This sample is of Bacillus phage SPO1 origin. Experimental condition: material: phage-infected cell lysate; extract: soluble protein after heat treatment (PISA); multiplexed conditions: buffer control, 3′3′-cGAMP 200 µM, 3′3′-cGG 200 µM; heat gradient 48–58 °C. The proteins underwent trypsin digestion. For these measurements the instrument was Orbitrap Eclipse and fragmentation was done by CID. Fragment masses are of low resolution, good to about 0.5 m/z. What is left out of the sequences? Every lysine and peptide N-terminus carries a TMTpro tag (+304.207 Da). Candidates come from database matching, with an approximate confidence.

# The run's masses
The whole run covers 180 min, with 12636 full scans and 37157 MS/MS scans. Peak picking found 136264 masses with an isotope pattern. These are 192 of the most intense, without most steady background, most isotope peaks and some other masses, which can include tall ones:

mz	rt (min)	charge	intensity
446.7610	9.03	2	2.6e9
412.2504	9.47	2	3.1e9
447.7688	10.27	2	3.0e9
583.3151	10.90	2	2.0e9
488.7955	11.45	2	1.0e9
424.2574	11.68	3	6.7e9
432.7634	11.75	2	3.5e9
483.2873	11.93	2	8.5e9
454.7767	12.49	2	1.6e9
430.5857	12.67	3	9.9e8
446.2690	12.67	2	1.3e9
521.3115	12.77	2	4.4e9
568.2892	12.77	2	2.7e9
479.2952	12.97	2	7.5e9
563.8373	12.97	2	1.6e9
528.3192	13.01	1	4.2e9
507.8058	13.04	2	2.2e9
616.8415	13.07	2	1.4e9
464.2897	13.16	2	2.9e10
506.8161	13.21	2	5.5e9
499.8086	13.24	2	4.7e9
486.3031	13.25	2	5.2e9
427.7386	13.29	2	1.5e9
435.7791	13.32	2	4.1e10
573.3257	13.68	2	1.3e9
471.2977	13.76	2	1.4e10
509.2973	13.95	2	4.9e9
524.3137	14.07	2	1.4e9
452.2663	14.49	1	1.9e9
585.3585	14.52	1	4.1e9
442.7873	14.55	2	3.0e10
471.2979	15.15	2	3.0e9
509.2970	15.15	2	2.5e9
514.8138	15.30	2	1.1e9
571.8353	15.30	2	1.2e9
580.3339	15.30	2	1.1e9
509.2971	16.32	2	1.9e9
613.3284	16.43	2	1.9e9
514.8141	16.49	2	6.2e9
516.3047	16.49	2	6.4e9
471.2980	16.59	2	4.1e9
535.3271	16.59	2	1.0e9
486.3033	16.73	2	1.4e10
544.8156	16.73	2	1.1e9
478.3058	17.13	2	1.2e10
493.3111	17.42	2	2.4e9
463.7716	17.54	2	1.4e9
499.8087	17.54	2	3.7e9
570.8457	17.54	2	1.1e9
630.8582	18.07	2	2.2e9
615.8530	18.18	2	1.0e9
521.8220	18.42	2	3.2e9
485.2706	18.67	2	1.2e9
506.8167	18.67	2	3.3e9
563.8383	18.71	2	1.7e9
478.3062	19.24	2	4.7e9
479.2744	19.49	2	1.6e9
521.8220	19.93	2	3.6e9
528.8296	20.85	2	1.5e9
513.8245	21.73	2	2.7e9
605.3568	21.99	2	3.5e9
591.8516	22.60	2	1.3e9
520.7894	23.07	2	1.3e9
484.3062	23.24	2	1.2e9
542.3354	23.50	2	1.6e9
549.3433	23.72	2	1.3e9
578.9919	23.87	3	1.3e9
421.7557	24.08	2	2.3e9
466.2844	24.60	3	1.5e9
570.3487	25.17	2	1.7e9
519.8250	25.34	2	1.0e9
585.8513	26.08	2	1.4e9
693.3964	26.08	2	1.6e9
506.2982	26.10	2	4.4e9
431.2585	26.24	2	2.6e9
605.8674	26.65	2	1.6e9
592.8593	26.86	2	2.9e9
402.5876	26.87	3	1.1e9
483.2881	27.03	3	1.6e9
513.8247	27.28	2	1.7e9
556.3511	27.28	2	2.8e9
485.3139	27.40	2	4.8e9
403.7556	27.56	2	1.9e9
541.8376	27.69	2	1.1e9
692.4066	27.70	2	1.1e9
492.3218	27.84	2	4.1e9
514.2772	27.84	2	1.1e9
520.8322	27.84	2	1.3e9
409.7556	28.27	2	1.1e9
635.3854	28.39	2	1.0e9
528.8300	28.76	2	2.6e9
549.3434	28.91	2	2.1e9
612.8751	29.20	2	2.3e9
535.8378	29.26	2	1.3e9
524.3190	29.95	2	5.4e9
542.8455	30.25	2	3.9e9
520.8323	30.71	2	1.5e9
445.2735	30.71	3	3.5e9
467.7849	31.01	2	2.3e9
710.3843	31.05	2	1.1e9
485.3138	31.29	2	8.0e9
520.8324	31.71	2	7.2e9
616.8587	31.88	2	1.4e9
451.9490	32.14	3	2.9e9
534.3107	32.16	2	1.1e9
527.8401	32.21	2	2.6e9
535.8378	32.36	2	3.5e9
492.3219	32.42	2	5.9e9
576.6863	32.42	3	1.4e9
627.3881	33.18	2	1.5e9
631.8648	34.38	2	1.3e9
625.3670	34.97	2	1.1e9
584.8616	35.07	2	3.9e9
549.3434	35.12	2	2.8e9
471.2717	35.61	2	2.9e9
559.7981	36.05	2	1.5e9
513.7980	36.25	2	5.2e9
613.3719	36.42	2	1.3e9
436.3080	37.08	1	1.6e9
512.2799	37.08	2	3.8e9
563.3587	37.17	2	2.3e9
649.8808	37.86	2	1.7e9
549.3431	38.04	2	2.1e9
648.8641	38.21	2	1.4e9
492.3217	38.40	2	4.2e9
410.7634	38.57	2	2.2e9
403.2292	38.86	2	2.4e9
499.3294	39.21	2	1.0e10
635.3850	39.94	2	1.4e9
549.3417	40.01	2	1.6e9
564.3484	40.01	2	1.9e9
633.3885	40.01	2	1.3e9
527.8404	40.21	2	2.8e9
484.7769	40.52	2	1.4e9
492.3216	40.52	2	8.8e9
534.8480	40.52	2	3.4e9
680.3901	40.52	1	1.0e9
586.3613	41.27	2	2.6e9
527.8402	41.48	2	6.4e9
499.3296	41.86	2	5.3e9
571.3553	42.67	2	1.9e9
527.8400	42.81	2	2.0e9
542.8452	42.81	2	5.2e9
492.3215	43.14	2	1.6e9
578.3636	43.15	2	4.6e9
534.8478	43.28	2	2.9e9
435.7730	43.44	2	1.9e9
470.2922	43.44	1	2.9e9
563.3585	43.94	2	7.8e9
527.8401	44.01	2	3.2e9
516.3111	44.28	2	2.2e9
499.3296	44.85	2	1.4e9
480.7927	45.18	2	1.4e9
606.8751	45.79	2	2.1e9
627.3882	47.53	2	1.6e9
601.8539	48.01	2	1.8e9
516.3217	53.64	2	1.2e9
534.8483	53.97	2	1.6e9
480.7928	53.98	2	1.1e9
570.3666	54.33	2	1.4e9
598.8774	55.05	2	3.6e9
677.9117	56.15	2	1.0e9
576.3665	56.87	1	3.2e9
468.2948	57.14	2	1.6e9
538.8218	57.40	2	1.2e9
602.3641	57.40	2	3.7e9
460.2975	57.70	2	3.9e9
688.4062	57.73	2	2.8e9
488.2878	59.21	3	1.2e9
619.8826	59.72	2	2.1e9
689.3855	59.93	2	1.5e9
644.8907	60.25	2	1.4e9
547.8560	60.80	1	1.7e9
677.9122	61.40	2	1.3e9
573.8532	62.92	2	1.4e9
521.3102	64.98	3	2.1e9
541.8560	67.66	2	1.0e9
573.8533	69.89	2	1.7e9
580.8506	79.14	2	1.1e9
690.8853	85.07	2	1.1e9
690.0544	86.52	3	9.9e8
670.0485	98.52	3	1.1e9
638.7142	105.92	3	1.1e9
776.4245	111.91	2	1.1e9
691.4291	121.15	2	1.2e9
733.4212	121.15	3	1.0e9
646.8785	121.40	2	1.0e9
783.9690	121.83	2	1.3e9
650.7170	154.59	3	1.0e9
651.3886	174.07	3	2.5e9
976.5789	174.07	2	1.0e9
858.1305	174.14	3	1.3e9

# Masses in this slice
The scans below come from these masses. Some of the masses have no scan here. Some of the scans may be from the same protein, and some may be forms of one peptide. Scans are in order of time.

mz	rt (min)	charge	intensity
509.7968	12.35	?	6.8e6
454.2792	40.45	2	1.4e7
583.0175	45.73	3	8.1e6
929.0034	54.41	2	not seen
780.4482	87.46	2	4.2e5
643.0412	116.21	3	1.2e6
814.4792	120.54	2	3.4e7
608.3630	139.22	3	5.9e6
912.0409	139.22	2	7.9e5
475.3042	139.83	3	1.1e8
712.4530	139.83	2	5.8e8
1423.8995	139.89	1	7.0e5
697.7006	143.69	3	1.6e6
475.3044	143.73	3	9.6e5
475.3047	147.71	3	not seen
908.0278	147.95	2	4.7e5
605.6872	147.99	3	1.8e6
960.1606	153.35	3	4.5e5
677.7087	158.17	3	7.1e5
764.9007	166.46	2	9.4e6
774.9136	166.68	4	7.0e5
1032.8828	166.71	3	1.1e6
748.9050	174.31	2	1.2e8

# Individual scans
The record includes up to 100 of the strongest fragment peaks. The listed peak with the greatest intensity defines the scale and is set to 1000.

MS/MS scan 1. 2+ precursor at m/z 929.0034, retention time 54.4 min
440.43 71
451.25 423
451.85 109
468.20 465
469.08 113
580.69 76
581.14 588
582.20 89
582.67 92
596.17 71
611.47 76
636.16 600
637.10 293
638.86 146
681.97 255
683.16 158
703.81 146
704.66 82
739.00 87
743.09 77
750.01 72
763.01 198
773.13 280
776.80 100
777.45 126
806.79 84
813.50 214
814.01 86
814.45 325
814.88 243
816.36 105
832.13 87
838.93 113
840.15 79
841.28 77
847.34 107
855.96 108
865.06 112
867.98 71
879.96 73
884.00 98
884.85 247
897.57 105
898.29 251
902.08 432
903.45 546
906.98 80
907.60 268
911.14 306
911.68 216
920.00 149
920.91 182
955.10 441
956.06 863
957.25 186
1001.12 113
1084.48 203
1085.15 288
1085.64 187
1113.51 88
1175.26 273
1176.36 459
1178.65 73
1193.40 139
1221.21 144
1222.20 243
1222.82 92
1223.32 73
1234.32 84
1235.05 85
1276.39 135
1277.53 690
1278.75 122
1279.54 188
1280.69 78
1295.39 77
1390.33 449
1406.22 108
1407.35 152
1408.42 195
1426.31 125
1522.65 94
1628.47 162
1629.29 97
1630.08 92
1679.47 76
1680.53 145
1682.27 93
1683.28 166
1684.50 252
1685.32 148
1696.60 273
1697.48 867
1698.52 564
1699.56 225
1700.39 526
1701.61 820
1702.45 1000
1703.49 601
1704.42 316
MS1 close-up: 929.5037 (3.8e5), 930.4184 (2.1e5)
Top hit: YLTGTDEHGQK
Match probability: 0.99
Alternatives: none
Ion assignments: 451.25 = y1, 636.16 = y3, 773.13 = y4, 902.08 = y5, 1175.26 = y8, 1276.39 = y9, 638.86 = y9²⁺, 468.20 = b1, 581.14 = b2, 681.97 = b3, 739.00 = b4, 955.10 = b6, 1084.48 = b7, 1221.21 = b8, 920.00 = precursor-H2O²⁺, 469.08 = b1+i, 582.20 = b2+i, 637.10 = y3+i

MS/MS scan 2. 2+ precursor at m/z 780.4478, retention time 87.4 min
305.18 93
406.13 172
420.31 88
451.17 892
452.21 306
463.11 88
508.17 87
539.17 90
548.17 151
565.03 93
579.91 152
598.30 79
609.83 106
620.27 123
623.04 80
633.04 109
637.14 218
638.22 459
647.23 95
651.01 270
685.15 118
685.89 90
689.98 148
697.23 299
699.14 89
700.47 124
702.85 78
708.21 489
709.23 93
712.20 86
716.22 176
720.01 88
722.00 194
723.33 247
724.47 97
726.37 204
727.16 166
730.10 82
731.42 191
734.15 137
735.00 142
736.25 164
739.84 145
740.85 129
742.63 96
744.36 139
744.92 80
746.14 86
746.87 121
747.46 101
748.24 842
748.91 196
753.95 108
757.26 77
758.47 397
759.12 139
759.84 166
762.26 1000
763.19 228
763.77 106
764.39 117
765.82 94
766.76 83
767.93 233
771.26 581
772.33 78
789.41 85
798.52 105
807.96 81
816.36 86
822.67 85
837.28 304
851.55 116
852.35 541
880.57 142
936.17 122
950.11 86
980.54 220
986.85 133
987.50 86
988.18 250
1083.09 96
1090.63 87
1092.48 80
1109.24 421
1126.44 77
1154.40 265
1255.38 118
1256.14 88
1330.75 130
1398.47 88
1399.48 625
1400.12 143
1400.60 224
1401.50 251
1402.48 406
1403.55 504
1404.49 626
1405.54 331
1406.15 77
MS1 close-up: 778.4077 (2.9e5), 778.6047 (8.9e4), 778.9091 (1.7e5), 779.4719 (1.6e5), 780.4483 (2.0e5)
Top hit: TGFIEQEK
Match probability: 0.99
Alternatives: none
Ion assignments: 451.17 = y1, 708.21 = y3, 837.28 = y4, 1154.40 = y7, 406.13 = b1, 463.11 = b2, 723.33 = b4, 852.35 = b5, 1092.48 = b7-NH3, 771.26 = precursor-H2O²⁺, 452.21 = y1+i, 709.23 = y3+i, 724.47 = b4+i

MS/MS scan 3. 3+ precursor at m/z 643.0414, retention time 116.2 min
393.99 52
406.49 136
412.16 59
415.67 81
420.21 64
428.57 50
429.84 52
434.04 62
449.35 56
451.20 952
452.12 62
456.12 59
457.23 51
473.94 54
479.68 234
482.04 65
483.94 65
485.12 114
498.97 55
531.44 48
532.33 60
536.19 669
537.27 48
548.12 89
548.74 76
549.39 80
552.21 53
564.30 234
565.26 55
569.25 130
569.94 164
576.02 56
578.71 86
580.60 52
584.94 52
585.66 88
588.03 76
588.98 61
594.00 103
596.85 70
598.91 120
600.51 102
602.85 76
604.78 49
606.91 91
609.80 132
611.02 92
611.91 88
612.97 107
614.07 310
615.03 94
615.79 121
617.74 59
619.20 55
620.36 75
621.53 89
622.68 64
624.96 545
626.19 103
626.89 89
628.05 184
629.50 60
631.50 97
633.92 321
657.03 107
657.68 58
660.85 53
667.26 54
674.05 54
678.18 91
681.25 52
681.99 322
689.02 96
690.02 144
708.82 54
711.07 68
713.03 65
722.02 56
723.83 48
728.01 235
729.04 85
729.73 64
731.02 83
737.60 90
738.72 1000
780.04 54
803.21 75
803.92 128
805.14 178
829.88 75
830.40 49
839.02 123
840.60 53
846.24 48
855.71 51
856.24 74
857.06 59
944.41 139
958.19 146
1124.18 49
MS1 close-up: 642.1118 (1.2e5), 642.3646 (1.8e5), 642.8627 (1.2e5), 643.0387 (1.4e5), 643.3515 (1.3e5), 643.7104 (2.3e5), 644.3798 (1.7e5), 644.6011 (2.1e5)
Top hit: EPVTVQIQNYK
Match probability: 0.99
Alternatives: none
Ion assignments: 451.20 = y1, 614.07 = y2, 728.01 = y3, 856.24 = y4, 485.12 = y5²⁺, 549.39 = y6²⁺, 598.91 = y7²⁺, 731.02 = b4, 415.67 = b5²⁺, 958.19 = b6, 479.68 = b6²⁺, 536.19 = b7²⁺, 657.03 = b9²⁺, 738.72 = b10²⁺, 406.49 = b5-H2O²⁺, 452.12 = y1+i, 615.03 = y2+i, 729.04 = y3+i

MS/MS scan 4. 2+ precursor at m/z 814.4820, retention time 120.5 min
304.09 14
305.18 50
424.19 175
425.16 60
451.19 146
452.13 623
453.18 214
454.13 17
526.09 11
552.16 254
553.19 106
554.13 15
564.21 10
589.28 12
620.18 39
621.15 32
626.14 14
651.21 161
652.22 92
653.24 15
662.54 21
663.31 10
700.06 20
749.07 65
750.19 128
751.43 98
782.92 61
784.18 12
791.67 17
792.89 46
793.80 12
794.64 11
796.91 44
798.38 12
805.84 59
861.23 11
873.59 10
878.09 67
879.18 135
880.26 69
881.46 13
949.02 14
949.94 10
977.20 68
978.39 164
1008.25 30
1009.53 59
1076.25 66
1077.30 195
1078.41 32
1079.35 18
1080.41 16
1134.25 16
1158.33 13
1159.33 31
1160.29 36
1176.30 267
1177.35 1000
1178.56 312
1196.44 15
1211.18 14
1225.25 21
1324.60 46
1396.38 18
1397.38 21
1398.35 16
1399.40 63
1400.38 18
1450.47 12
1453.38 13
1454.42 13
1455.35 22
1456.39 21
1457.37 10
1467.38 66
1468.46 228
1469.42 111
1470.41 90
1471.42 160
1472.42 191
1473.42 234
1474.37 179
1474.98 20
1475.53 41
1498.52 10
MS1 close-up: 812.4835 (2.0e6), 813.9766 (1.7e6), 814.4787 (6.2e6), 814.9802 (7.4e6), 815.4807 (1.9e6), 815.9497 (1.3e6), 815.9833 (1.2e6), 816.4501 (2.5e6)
Top hit: FPAEEVVTK
Match probability: 0.99
Alternatives: none
Ion assignments: 451.19 = y1, 552.16 = y2, 651.21 = y3, 750.19 = y4, 879.18 = y5, 1008.25 = y6, 1176.30 = y8, 452.13 = b1, 620.18 = b3, 749.07 = b4, 878.09 = b5, 977.20 = b6, 1076.25 = b7, 1177.35 = b8, 424.19 = a1, 453.18 = b1+i, 553.19 = y2+i, 880.26 = y5+i

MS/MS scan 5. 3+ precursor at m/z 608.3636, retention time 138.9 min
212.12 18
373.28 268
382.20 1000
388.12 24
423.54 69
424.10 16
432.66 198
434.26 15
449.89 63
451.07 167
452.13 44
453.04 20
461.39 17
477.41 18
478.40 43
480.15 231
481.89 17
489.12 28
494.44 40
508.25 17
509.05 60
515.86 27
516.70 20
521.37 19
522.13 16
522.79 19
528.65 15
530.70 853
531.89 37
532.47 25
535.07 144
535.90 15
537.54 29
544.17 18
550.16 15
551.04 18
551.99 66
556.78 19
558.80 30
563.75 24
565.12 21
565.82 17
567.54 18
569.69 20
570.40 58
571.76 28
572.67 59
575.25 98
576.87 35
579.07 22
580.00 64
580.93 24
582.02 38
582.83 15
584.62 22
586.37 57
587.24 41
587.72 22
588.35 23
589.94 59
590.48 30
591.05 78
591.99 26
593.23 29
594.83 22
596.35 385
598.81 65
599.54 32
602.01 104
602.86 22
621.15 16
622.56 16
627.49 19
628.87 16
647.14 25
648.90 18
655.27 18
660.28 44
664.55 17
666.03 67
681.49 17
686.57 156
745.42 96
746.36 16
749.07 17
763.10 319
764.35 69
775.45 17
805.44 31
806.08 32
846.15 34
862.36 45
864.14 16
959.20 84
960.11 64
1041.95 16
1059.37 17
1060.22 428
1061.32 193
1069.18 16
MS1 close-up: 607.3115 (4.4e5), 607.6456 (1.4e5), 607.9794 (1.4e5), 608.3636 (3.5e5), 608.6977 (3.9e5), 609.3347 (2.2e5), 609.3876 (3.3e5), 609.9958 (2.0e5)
Top hit: LIEDALTPNTK
Match probability: 0.99
Alternatives: none
Ion assignments: 451.07 = y1, 551.99 = y2, 666.03 = y3, 763.10 = y4, 382.20 = y4²⁺, 432.66 = y5²⁺, 489.12 = y6²⁺, 582.02 = y8²⁺, 660.28 = b3, 846.15 = b5, 959.20 = b6, 1060.22 = b7, 530.70 = b7²⁺, 686.57 = b10²⁺, 535.07 = y2-NH3, 480.15 = b6²⁺ or y6-H2O²⁺, 602.01 = precursor-H2O³⁺, 452.13 = y1+i, 535.90 = y2-NH3+i, 960.11 = b6+i, 1061.32 = b7+i

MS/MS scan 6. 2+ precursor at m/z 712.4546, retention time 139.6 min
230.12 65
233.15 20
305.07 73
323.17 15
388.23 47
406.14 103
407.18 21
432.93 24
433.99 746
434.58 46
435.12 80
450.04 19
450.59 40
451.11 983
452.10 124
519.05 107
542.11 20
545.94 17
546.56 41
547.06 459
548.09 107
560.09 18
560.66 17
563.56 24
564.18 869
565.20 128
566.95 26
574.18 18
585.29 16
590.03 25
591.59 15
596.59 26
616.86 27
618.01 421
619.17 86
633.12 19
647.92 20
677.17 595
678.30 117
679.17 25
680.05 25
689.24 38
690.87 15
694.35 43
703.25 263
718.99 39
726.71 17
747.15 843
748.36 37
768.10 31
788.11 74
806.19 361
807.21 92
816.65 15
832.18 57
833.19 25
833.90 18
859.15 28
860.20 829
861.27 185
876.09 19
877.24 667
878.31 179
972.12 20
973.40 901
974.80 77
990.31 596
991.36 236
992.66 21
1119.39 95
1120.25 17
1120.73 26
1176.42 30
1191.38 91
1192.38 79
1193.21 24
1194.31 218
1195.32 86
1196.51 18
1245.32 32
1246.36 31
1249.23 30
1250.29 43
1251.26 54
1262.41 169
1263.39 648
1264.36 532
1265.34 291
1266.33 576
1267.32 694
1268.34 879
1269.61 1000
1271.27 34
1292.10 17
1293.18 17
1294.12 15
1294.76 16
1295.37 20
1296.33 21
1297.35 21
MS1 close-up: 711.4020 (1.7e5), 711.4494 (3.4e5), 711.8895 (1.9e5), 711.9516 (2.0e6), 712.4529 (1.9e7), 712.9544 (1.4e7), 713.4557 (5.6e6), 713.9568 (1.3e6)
Top hit: EIAEILK
Match probability: 0.99
Alternatives: none
Ion assignments: 451.11 = y1, 564.18 = y2, 677.17 = y3, 806.19 = y4, 877.24 = y5, 990.31 = y6, 433.99 = b1, 547.06 = b2, 618.01 = b3, 747.15 = b4, 860.20 = b5, 973.40 = b6, 788.11 = y4-H2O, 859.15 = y5-H2O, 406.14 = a1, 519.05 = a2, 590.03 = a3, 703.25 = precursor-H2O²⁺, 452.10 = y1+i, 548.09 = b2+i, 565.20 = y2+i, 619.17 = b3+i, 678.30 = y3+i, 807.21 = y4+i, 861.27 = b5+i, 878.31 = y5+i, 991.36 = y6+i

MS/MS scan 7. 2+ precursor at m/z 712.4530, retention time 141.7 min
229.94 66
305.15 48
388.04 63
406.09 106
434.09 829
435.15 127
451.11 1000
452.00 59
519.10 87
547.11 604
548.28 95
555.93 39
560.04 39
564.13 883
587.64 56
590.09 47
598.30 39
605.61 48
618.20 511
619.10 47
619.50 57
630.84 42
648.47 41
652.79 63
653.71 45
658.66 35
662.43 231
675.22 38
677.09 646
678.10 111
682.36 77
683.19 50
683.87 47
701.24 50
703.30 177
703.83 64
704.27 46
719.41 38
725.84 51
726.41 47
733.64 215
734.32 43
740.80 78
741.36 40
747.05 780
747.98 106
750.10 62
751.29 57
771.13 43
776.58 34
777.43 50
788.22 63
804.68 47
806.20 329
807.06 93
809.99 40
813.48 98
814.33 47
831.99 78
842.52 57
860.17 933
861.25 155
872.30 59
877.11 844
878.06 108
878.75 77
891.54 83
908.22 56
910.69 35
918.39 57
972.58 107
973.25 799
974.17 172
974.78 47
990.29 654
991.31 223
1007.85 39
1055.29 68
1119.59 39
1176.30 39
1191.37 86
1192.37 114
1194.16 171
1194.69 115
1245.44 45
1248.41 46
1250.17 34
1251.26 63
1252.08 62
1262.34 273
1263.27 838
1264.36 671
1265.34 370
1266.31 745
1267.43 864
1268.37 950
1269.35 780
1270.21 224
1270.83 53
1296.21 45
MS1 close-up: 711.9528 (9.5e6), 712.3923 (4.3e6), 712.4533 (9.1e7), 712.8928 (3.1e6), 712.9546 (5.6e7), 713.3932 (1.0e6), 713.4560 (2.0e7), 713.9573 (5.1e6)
The same precursor as scan 6, but 2 min later. The peaks in common include scan 6's b5, b6, y1, y2, y3, y4, y5 and y6.
Top hit: EIAEILK
Match probability: 0.99
Alternatives: none
Ion assignments: 451.11 = y1, 564.13 = y2, 677.09 = y3, 806.20 = y4, 877.11 = y5, 990.29 = y6, 434.09 = b1, 547.11 = b2, 618.20 = b3, 747.05 = b4, 860.17 = b5, 973.25 = b6, 788.22 = y4-H2O, 406.09 = a1, 519.10 = a2, 590.09 = a3, 703.30 = precursor-H2O²⁺, 435.15 = b1+i, 452.00 = y1+i, 548.28 = b2+i, 619.10 = b3+i, 678.10 = y3+i, 747.98 = b4+i, 807.06 = y4+i, 861.25 = b5+i, 878.06 = y5+i, 974.17 = b6+i, 991.31 = y6+i

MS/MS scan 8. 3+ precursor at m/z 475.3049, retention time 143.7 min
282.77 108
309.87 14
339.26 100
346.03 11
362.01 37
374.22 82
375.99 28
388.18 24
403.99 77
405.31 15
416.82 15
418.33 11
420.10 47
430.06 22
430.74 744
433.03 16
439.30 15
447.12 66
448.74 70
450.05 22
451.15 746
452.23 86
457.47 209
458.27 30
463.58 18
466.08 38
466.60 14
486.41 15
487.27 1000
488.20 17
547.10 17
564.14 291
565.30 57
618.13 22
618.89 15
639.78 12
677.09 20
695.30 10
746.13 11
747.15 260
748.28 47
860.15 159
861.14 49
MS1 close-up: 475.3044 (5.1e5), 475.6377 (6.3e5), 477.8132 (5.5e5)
Same neutral mass as scan 7, at another charge, but 2 min later. Recurring here: that scan's b3, b4, b5, y1 and y2.
Top hit: EIAEILK
Match probability: 0.99
Alternatives: none
Ion assignments: 451.15 = y1, 564.14 = y2, 282.77 = y2²⁺, 339.26 = y3²⁺, 618.13 = b3, 747.15 = b4, 374.22 = b4²⁺, 860.15 = b5, 430.74 = b5²⁺, 487.27 = b6²⁺, 452.23 = y1+i, 565.30 = y2+i, 748.28 = b4+i, 861.14 = b5+i

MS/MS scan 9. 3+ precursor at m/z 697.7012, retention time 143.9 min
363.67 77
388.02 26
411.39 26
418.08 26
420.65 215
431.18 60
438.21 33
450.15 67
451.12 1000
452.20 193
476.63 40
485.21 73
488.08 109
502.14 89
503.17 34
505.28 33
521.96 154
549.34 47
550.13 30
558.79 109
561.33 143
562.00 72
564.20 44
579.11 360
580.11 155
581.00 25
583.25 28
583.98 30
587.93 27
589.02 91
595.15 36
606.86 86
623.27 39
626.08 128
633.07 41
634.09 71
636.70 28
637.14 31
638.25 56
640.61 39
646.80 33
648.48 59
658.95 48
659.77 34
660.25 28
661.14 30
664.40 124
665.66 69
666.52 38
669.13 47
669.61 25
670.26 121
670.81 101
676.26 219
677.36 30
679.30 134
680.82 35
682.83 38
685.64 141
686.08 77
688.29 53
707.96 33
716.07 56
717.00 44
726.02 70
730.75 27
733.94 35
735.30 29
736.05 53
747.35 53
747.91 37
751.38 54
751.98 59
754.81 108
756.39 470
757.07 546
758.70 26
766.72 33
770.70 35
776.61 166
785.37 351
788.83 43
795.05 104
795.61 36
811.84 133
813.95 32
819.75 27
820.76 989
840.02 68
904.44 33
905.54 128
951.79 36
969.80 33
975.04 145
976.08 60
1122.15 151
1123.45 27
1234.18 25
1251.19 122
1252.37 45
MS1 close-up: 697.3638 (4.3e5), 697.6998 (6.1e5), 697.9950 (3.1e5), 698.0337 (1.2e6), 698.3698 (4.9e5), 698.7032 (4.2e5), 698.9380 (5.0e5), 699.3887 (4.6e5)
Top hit: IELEDAFENM[+15.9949]GAK
Match probability: 0.99
Alternatives: none
Ion assignments: 451.12 = y1, 521.96 = y2, 579.11 = y3, 726.02 = y4, 840.02 = y5, 420.65 = y5²⁺, 558.79 = y7²⁺, 418.08 = b1, 975.04 = b6, 488.08 = b6²⁺, 1122.15 = b7, 561.33 = b7²⁺, 1251.19 = b8, 626.08 = b8²⁺, 757.07 = b10²⁺, 785.37 = b11²⁺, 820.76 = b12²⁺, 452.20 = y1+i, 580.11 = y3+i, 976.08 = b6+i, 1252.37 = b8+i

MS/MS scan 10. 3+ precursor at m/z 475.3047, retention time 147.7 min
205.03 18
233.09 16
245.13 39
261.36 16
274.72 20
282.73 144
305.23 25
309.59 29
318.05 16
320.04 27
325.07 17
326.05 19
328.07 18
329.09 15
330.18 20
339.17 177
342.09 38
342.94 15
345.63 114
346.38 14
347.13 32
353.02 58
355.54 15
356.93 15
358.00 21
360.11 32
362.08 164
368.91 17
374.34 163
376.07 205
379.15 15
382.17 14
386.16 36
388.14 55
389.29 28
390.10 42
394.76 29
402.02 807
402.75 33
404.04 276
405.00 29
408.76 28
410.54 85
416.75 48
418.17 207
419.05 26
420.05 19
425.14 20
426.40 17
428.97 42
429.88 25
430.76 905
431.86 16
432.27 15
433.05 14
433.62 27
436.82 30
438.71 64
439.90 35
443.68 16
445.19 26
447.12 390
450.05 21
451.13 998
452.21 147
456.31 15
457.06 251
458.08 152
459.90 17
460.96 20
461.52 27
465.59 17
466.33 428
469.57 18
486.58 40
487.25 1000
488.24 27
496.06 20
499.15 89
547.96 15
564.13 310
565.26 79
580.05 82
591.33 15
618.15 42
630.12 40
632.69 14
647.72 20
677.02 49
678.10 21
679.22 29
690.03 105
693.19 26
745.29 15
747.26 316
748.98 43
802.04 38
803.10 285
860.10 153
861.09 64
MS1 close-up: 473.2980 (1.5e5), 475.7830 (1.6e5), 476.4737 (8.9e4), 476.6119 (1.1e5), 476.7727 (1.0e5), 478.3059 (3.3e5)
Same precursor as scan 8, but 4 min later. Recurring here: scan 8's b4, b4²⁺, b5²⁺, b6²⁺, y1, y2, y2²⁺ and y3²⁺.
Top hit: EIAEILK
Match probability: 0.90
Alternatives: none
Ion assignments: 451.13 = y1, 564.13 = y2, 282.73 = y2²⁺, 339.17 = y3²⁺, 404.04 = y4²⁺, 618.15 = b3, 747.26 = b4, 374.34 = b4²⁺, 430.76 = b5²⁺, 487.25 = b6²⁺, 452.21 = y1+i, 565.26 = y2+i

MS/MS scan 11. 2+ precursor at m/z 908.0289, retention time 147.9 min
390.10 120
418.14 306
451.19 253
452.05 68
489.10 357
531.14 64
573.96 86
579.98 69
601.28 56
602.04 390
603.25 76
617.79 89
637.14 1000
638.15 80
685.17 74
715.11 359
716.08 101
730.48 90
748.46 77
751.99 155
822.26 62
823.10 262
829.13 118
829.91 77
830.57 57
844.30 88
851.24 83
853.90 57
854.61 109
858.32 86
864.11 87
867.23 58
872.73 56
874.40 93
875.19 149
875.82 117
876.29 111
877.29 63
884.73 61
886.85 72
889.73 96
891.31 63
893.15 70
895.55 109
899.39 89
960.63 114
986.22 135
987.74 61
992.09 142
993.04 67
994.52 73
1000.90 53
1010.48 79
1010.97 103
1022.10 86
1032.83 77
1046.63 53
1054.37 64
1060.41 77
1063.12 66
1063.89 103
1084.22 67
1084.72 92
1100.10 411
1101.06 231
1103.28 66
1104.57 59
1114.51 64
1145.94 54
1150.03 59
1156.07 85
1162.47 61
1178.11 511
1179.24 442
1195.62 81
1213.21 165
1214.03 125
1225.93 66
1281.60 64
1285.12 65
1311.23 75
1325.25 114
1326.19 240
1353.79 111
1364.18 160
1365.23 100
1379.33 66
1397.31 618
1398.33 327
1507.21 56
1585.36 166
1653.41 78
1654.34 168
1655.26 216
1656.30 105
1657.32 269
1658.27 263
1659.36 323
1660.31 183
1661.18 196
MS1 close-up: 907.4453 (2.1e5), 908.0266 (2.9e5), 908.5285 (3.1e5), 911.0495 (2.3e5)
Top hit: IALINYADGEK
Match probability: 0.99
Alternatives: none
Ion assignments: 451.19 = y1, 579.98 = y2, 637.14 = y3, 751.99 = y4, 823.10 = y5, 986.22 = y6, 1100.10 = y7, 1213.21 = y8, 1397.31 = y10, 418.14 = b1, 489.10 = b2, 602.04 = b3, 715.11 = b4, 829.13 = b5, 1379.33 = y10-H2O, 390.10 = a1, 573.96 = a3, 452.05 = y1+i, 638.15 = y3+i, 716.08 = b4+i, 1101.06 = y7+i, 1214.03 = y8+i, 1398.33 = y10+i

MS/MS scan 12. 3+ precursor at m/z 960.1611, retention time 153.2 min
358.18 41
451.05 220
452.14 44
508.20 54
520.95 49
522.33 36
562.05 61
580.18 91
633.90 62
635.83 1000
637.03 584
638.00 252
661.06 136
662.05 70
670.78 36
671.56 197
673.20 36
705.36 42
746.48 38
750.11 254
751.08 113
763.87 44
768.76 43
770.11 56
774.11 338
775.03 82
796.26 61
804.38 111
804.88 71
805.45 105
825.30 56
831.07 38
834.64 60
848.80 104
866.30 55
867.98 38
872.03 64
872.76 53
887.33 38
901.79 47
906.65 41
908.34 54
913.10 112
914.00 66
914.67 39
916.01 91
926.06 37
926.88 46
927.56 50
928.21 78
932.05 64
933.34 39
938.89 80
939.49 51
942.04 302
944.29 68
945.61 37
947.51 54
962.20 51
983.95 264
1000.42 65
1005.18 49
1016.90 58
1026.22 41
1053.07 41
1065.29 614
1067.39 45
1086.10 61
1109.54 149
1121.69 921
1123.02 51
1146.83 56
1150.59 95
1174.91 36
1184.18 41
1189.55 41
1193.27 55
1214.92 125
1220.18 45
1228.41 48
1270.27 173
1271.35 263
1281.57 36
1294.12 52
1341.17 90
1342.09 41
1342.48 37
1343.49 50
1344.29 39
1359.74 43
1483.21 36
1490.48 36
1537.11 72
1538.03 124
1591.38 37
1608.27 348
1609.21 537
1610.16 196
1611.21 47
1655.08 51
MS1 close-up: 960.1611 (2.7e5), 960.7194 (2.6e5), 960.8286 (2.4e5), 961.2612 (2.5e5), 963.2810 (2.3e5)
Top hit: GTVVIGEGEM[+15.9949]DEAPM[+15.9949]LYIGEK
Match probability: 0.99
Alternatives: none
Ion assignments: 451.05 = y1, 580.18 = y2, 750.11 = y4, 913.10 = y5, 1026.22 = y6, 1270.27 = y8, 635.83 = y8²⁺, 671.56 = y9²⁺, 1109.54 = y17²⁺, 661.06 = b4, 774.11 = b5, 831.07 = b6, 1065.29 = b17²⁺, 1121.69 = b18²⁺, 1214.92 = b20²⁺, 452.14 = y1+i, 662.05 = b4+i, 751.08 = y4+i, 775.03 = b5+i, 914.00 = y5+i

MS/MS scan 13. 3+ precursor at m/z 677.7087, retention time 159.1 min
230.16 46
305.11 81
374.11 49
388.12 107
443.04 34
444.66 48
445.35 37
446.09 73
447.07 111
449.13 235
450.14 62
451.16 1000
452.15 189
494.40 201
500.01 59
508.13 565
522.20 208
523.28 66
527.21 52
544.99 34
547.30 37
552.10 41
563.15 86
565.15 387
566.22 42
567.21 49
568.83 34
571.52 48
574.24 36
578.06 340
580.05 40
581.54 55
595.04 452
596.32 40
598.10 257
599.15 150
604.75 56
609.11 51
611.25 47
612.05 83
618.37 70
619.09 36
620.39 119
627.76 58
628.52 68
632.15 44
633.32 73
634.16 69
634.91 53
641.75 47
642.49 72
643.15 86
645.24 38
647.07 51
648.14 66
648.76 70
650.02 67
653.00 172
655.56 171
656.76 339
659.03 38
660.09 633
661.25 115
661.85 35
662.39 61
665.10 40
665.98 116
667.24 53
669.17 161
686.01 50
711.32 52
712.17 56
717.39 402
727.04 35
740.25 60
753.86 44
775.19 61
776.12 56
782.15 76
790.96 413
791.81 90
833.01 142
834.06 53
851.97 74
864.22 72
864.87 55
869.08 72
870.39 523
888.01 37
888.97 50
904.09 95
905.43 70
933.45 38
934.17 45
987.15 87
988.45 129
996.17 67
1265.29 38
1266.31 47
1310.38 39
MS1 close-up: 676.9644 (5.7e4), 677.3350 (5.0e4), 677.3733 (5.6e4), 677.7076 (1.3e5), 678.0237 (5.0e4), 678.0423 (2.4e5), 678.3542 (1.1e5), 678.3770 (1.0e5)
Top hit: EELVLVSDDEFK
Match probability: 0.98
Alternatives: none
Ion assignments: 451.16 = y1, 598.10 = y2, 494.40 = b6²⁺, 595.04 = b8²⁺, 653.00 = b9²⁺, 717.39 = b10²⁺, 790.96 = b11²⁺, 870.39 = b5-H2O, 563.15 = b2 or y7-H2O²⁺, 452.15 = y1+i

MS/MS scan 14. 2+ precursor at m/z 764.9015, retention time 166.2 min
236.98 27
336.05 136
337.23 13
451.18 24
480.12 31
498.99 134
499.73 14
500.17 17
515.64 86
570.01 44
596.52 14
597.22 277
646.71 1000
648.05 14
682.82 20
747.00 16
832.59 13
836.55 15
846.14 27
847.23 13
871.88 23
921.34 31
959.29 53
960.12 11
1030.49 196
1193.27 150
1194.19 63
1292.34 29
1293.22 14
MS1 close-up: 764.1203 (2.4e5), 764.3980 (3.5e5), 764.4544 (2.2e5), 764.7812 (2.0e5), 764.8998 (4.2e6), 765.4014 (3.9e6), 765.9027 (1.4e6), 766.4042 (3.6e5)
Top hit: QAGGEVLAYVW[+31.9898]
Match probability: 0.90
Alternatives: none
Ion assignments: 236.98 = y1, 336.05 = y2, 498.99 = y3, 570.01 = y4, 846.14 = b6, 959.29 = b7, 1030.49 = b8, 1193.27 = b9, 1292.34 = b10, 847.23 = b6+i, 960.12 = b7+i, 1194.19 = b9+i, 1293.22 = b10+i

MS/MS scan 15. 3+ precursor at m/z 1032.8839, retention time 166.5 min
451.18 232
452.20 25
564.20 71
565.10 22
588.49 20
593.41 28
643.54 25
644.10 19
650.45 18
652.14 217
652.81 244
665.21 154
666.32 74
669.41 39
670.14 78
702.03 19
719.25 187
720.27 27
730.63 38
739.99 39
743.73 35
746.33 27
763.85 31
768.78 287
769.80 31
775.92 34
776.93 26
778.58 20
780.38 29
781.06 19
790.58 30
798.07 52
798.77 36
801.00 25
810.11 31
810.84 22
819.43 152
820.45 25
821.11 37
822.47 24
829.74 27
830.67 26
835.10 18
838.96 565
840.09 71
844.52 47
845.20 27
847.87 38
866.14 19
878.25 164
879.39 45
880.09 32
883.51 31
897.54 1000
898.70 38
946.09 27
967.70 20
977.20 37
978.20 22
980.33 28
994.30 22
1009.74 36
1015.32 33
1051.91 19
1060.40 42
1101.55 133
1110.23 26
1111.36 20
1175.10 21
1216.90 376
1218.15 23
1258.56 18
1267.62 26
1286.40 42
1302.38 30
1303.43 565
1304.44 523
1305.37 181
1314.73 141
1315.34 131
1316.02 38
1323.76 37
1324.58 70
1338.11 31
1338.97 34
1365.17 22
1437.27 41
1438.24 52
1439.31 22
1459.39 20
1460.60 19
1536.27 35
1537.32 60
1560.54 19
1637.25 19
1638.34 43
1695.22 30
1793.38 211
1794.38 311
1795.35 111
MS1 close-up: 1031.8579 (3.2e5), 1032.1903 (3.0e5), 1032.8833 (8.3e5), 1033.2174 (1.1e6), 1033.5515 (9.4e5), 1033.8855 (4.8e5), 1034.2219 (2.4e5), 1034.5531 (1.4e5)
Top hit: AYYDDENYVVTGVPQTVNVTIK
Match probability: 0.99
Alternatives: none
Ion assignments: 451.18 = y1, 564.20 = y2, 665.21 = y3, 878.25 = y5, 1303.43 = y9, 652.81 = y9²⁺, 880.09 = y14²⁺, 1437.27 = b9, 719.25 = b9²⁺, 768.78 = b10²⁺, 819.43 = b11²⁺, 1793.38 = b13, 897.54 = b13²⁺, 1216.90 = b19²⁺, 746.33 = y4-H2O, 838.96 = b12-H2O²⁺, 1314.73 = b21-H2O²⁺, 452.20 = y1+i, 565.10 = y2+i, 666.32 = y3+i, 879.39 = y5+i, 1304.44 = y9+i

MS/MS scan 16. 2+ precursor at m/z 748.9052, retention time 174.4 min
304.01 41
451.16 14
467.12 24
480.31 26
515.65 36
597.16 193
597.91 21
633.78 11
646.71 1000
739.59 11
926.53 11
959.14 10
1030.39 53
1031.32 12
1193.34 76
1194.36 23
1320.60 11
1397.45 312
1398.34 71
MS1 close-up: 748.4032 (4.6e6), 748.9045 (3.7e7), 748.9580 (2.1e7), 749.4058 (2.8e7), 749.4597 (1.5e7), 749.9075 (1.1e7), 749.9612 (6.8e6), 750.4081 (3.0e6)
Relative to scan 14, the neutral mass is about 31.99 Da lighter. The peaks in common include that scan's b8 and b9. Shifted by that mass: scan 14's y2 to 304.01, y3 to 467.12.
Top hit: QAGGEVLAYVW
Match probability: 0.90
Alternatives: none
Ion assignments: 304.01 = y2, 467.12 = y3, 1030.39 = b8, 1193.34 = b9, 597.16 = b9²⁺, 1031.32 = b8+i, 1194.36 = b9+i

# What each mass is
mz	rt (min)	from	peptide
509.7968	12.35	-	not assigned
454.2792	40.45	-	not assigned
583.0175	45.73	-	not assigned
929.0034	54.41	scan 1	YLTGTDEHGQK
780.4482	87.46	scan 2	TGFIEQEK
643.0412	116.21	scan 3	EPVTVQIQNYK
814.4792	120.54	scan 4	FPAEEVVTK
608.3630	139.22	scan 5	LIEDALTPNTK
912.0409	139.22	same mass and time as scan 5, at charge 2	LIEDALTPNTK
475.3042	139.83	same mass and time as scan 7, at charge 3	EIAEILK
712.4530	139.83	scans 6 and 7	EIAEILK
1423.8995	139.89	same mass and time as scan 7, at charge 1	EIAEILK
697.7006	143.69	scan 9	IELEDAFENM[+15.9949]GAK
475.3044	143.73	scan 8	EIAEILK
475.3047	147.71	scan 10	EIAEILK
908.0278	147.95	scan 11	IALINYADGEK
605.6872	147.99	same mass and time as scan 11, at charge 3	IALINYADGEK
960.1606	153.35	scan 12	GTVVIGEGEM[+15.9949]DEAPM[+15.9949]LYIGEK
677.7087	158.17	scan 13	EELVLVSDDEFK
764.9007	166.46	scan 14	QAGGEVLAYVW[+31.9898]
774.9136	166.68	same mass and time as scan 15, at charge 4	AYYDDENYVVTGVPQTVNVTIK
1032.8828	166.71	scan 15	AYYDDENYVVTGVPQTVNVTIK
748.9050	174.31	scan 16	QAGGEVLAYVW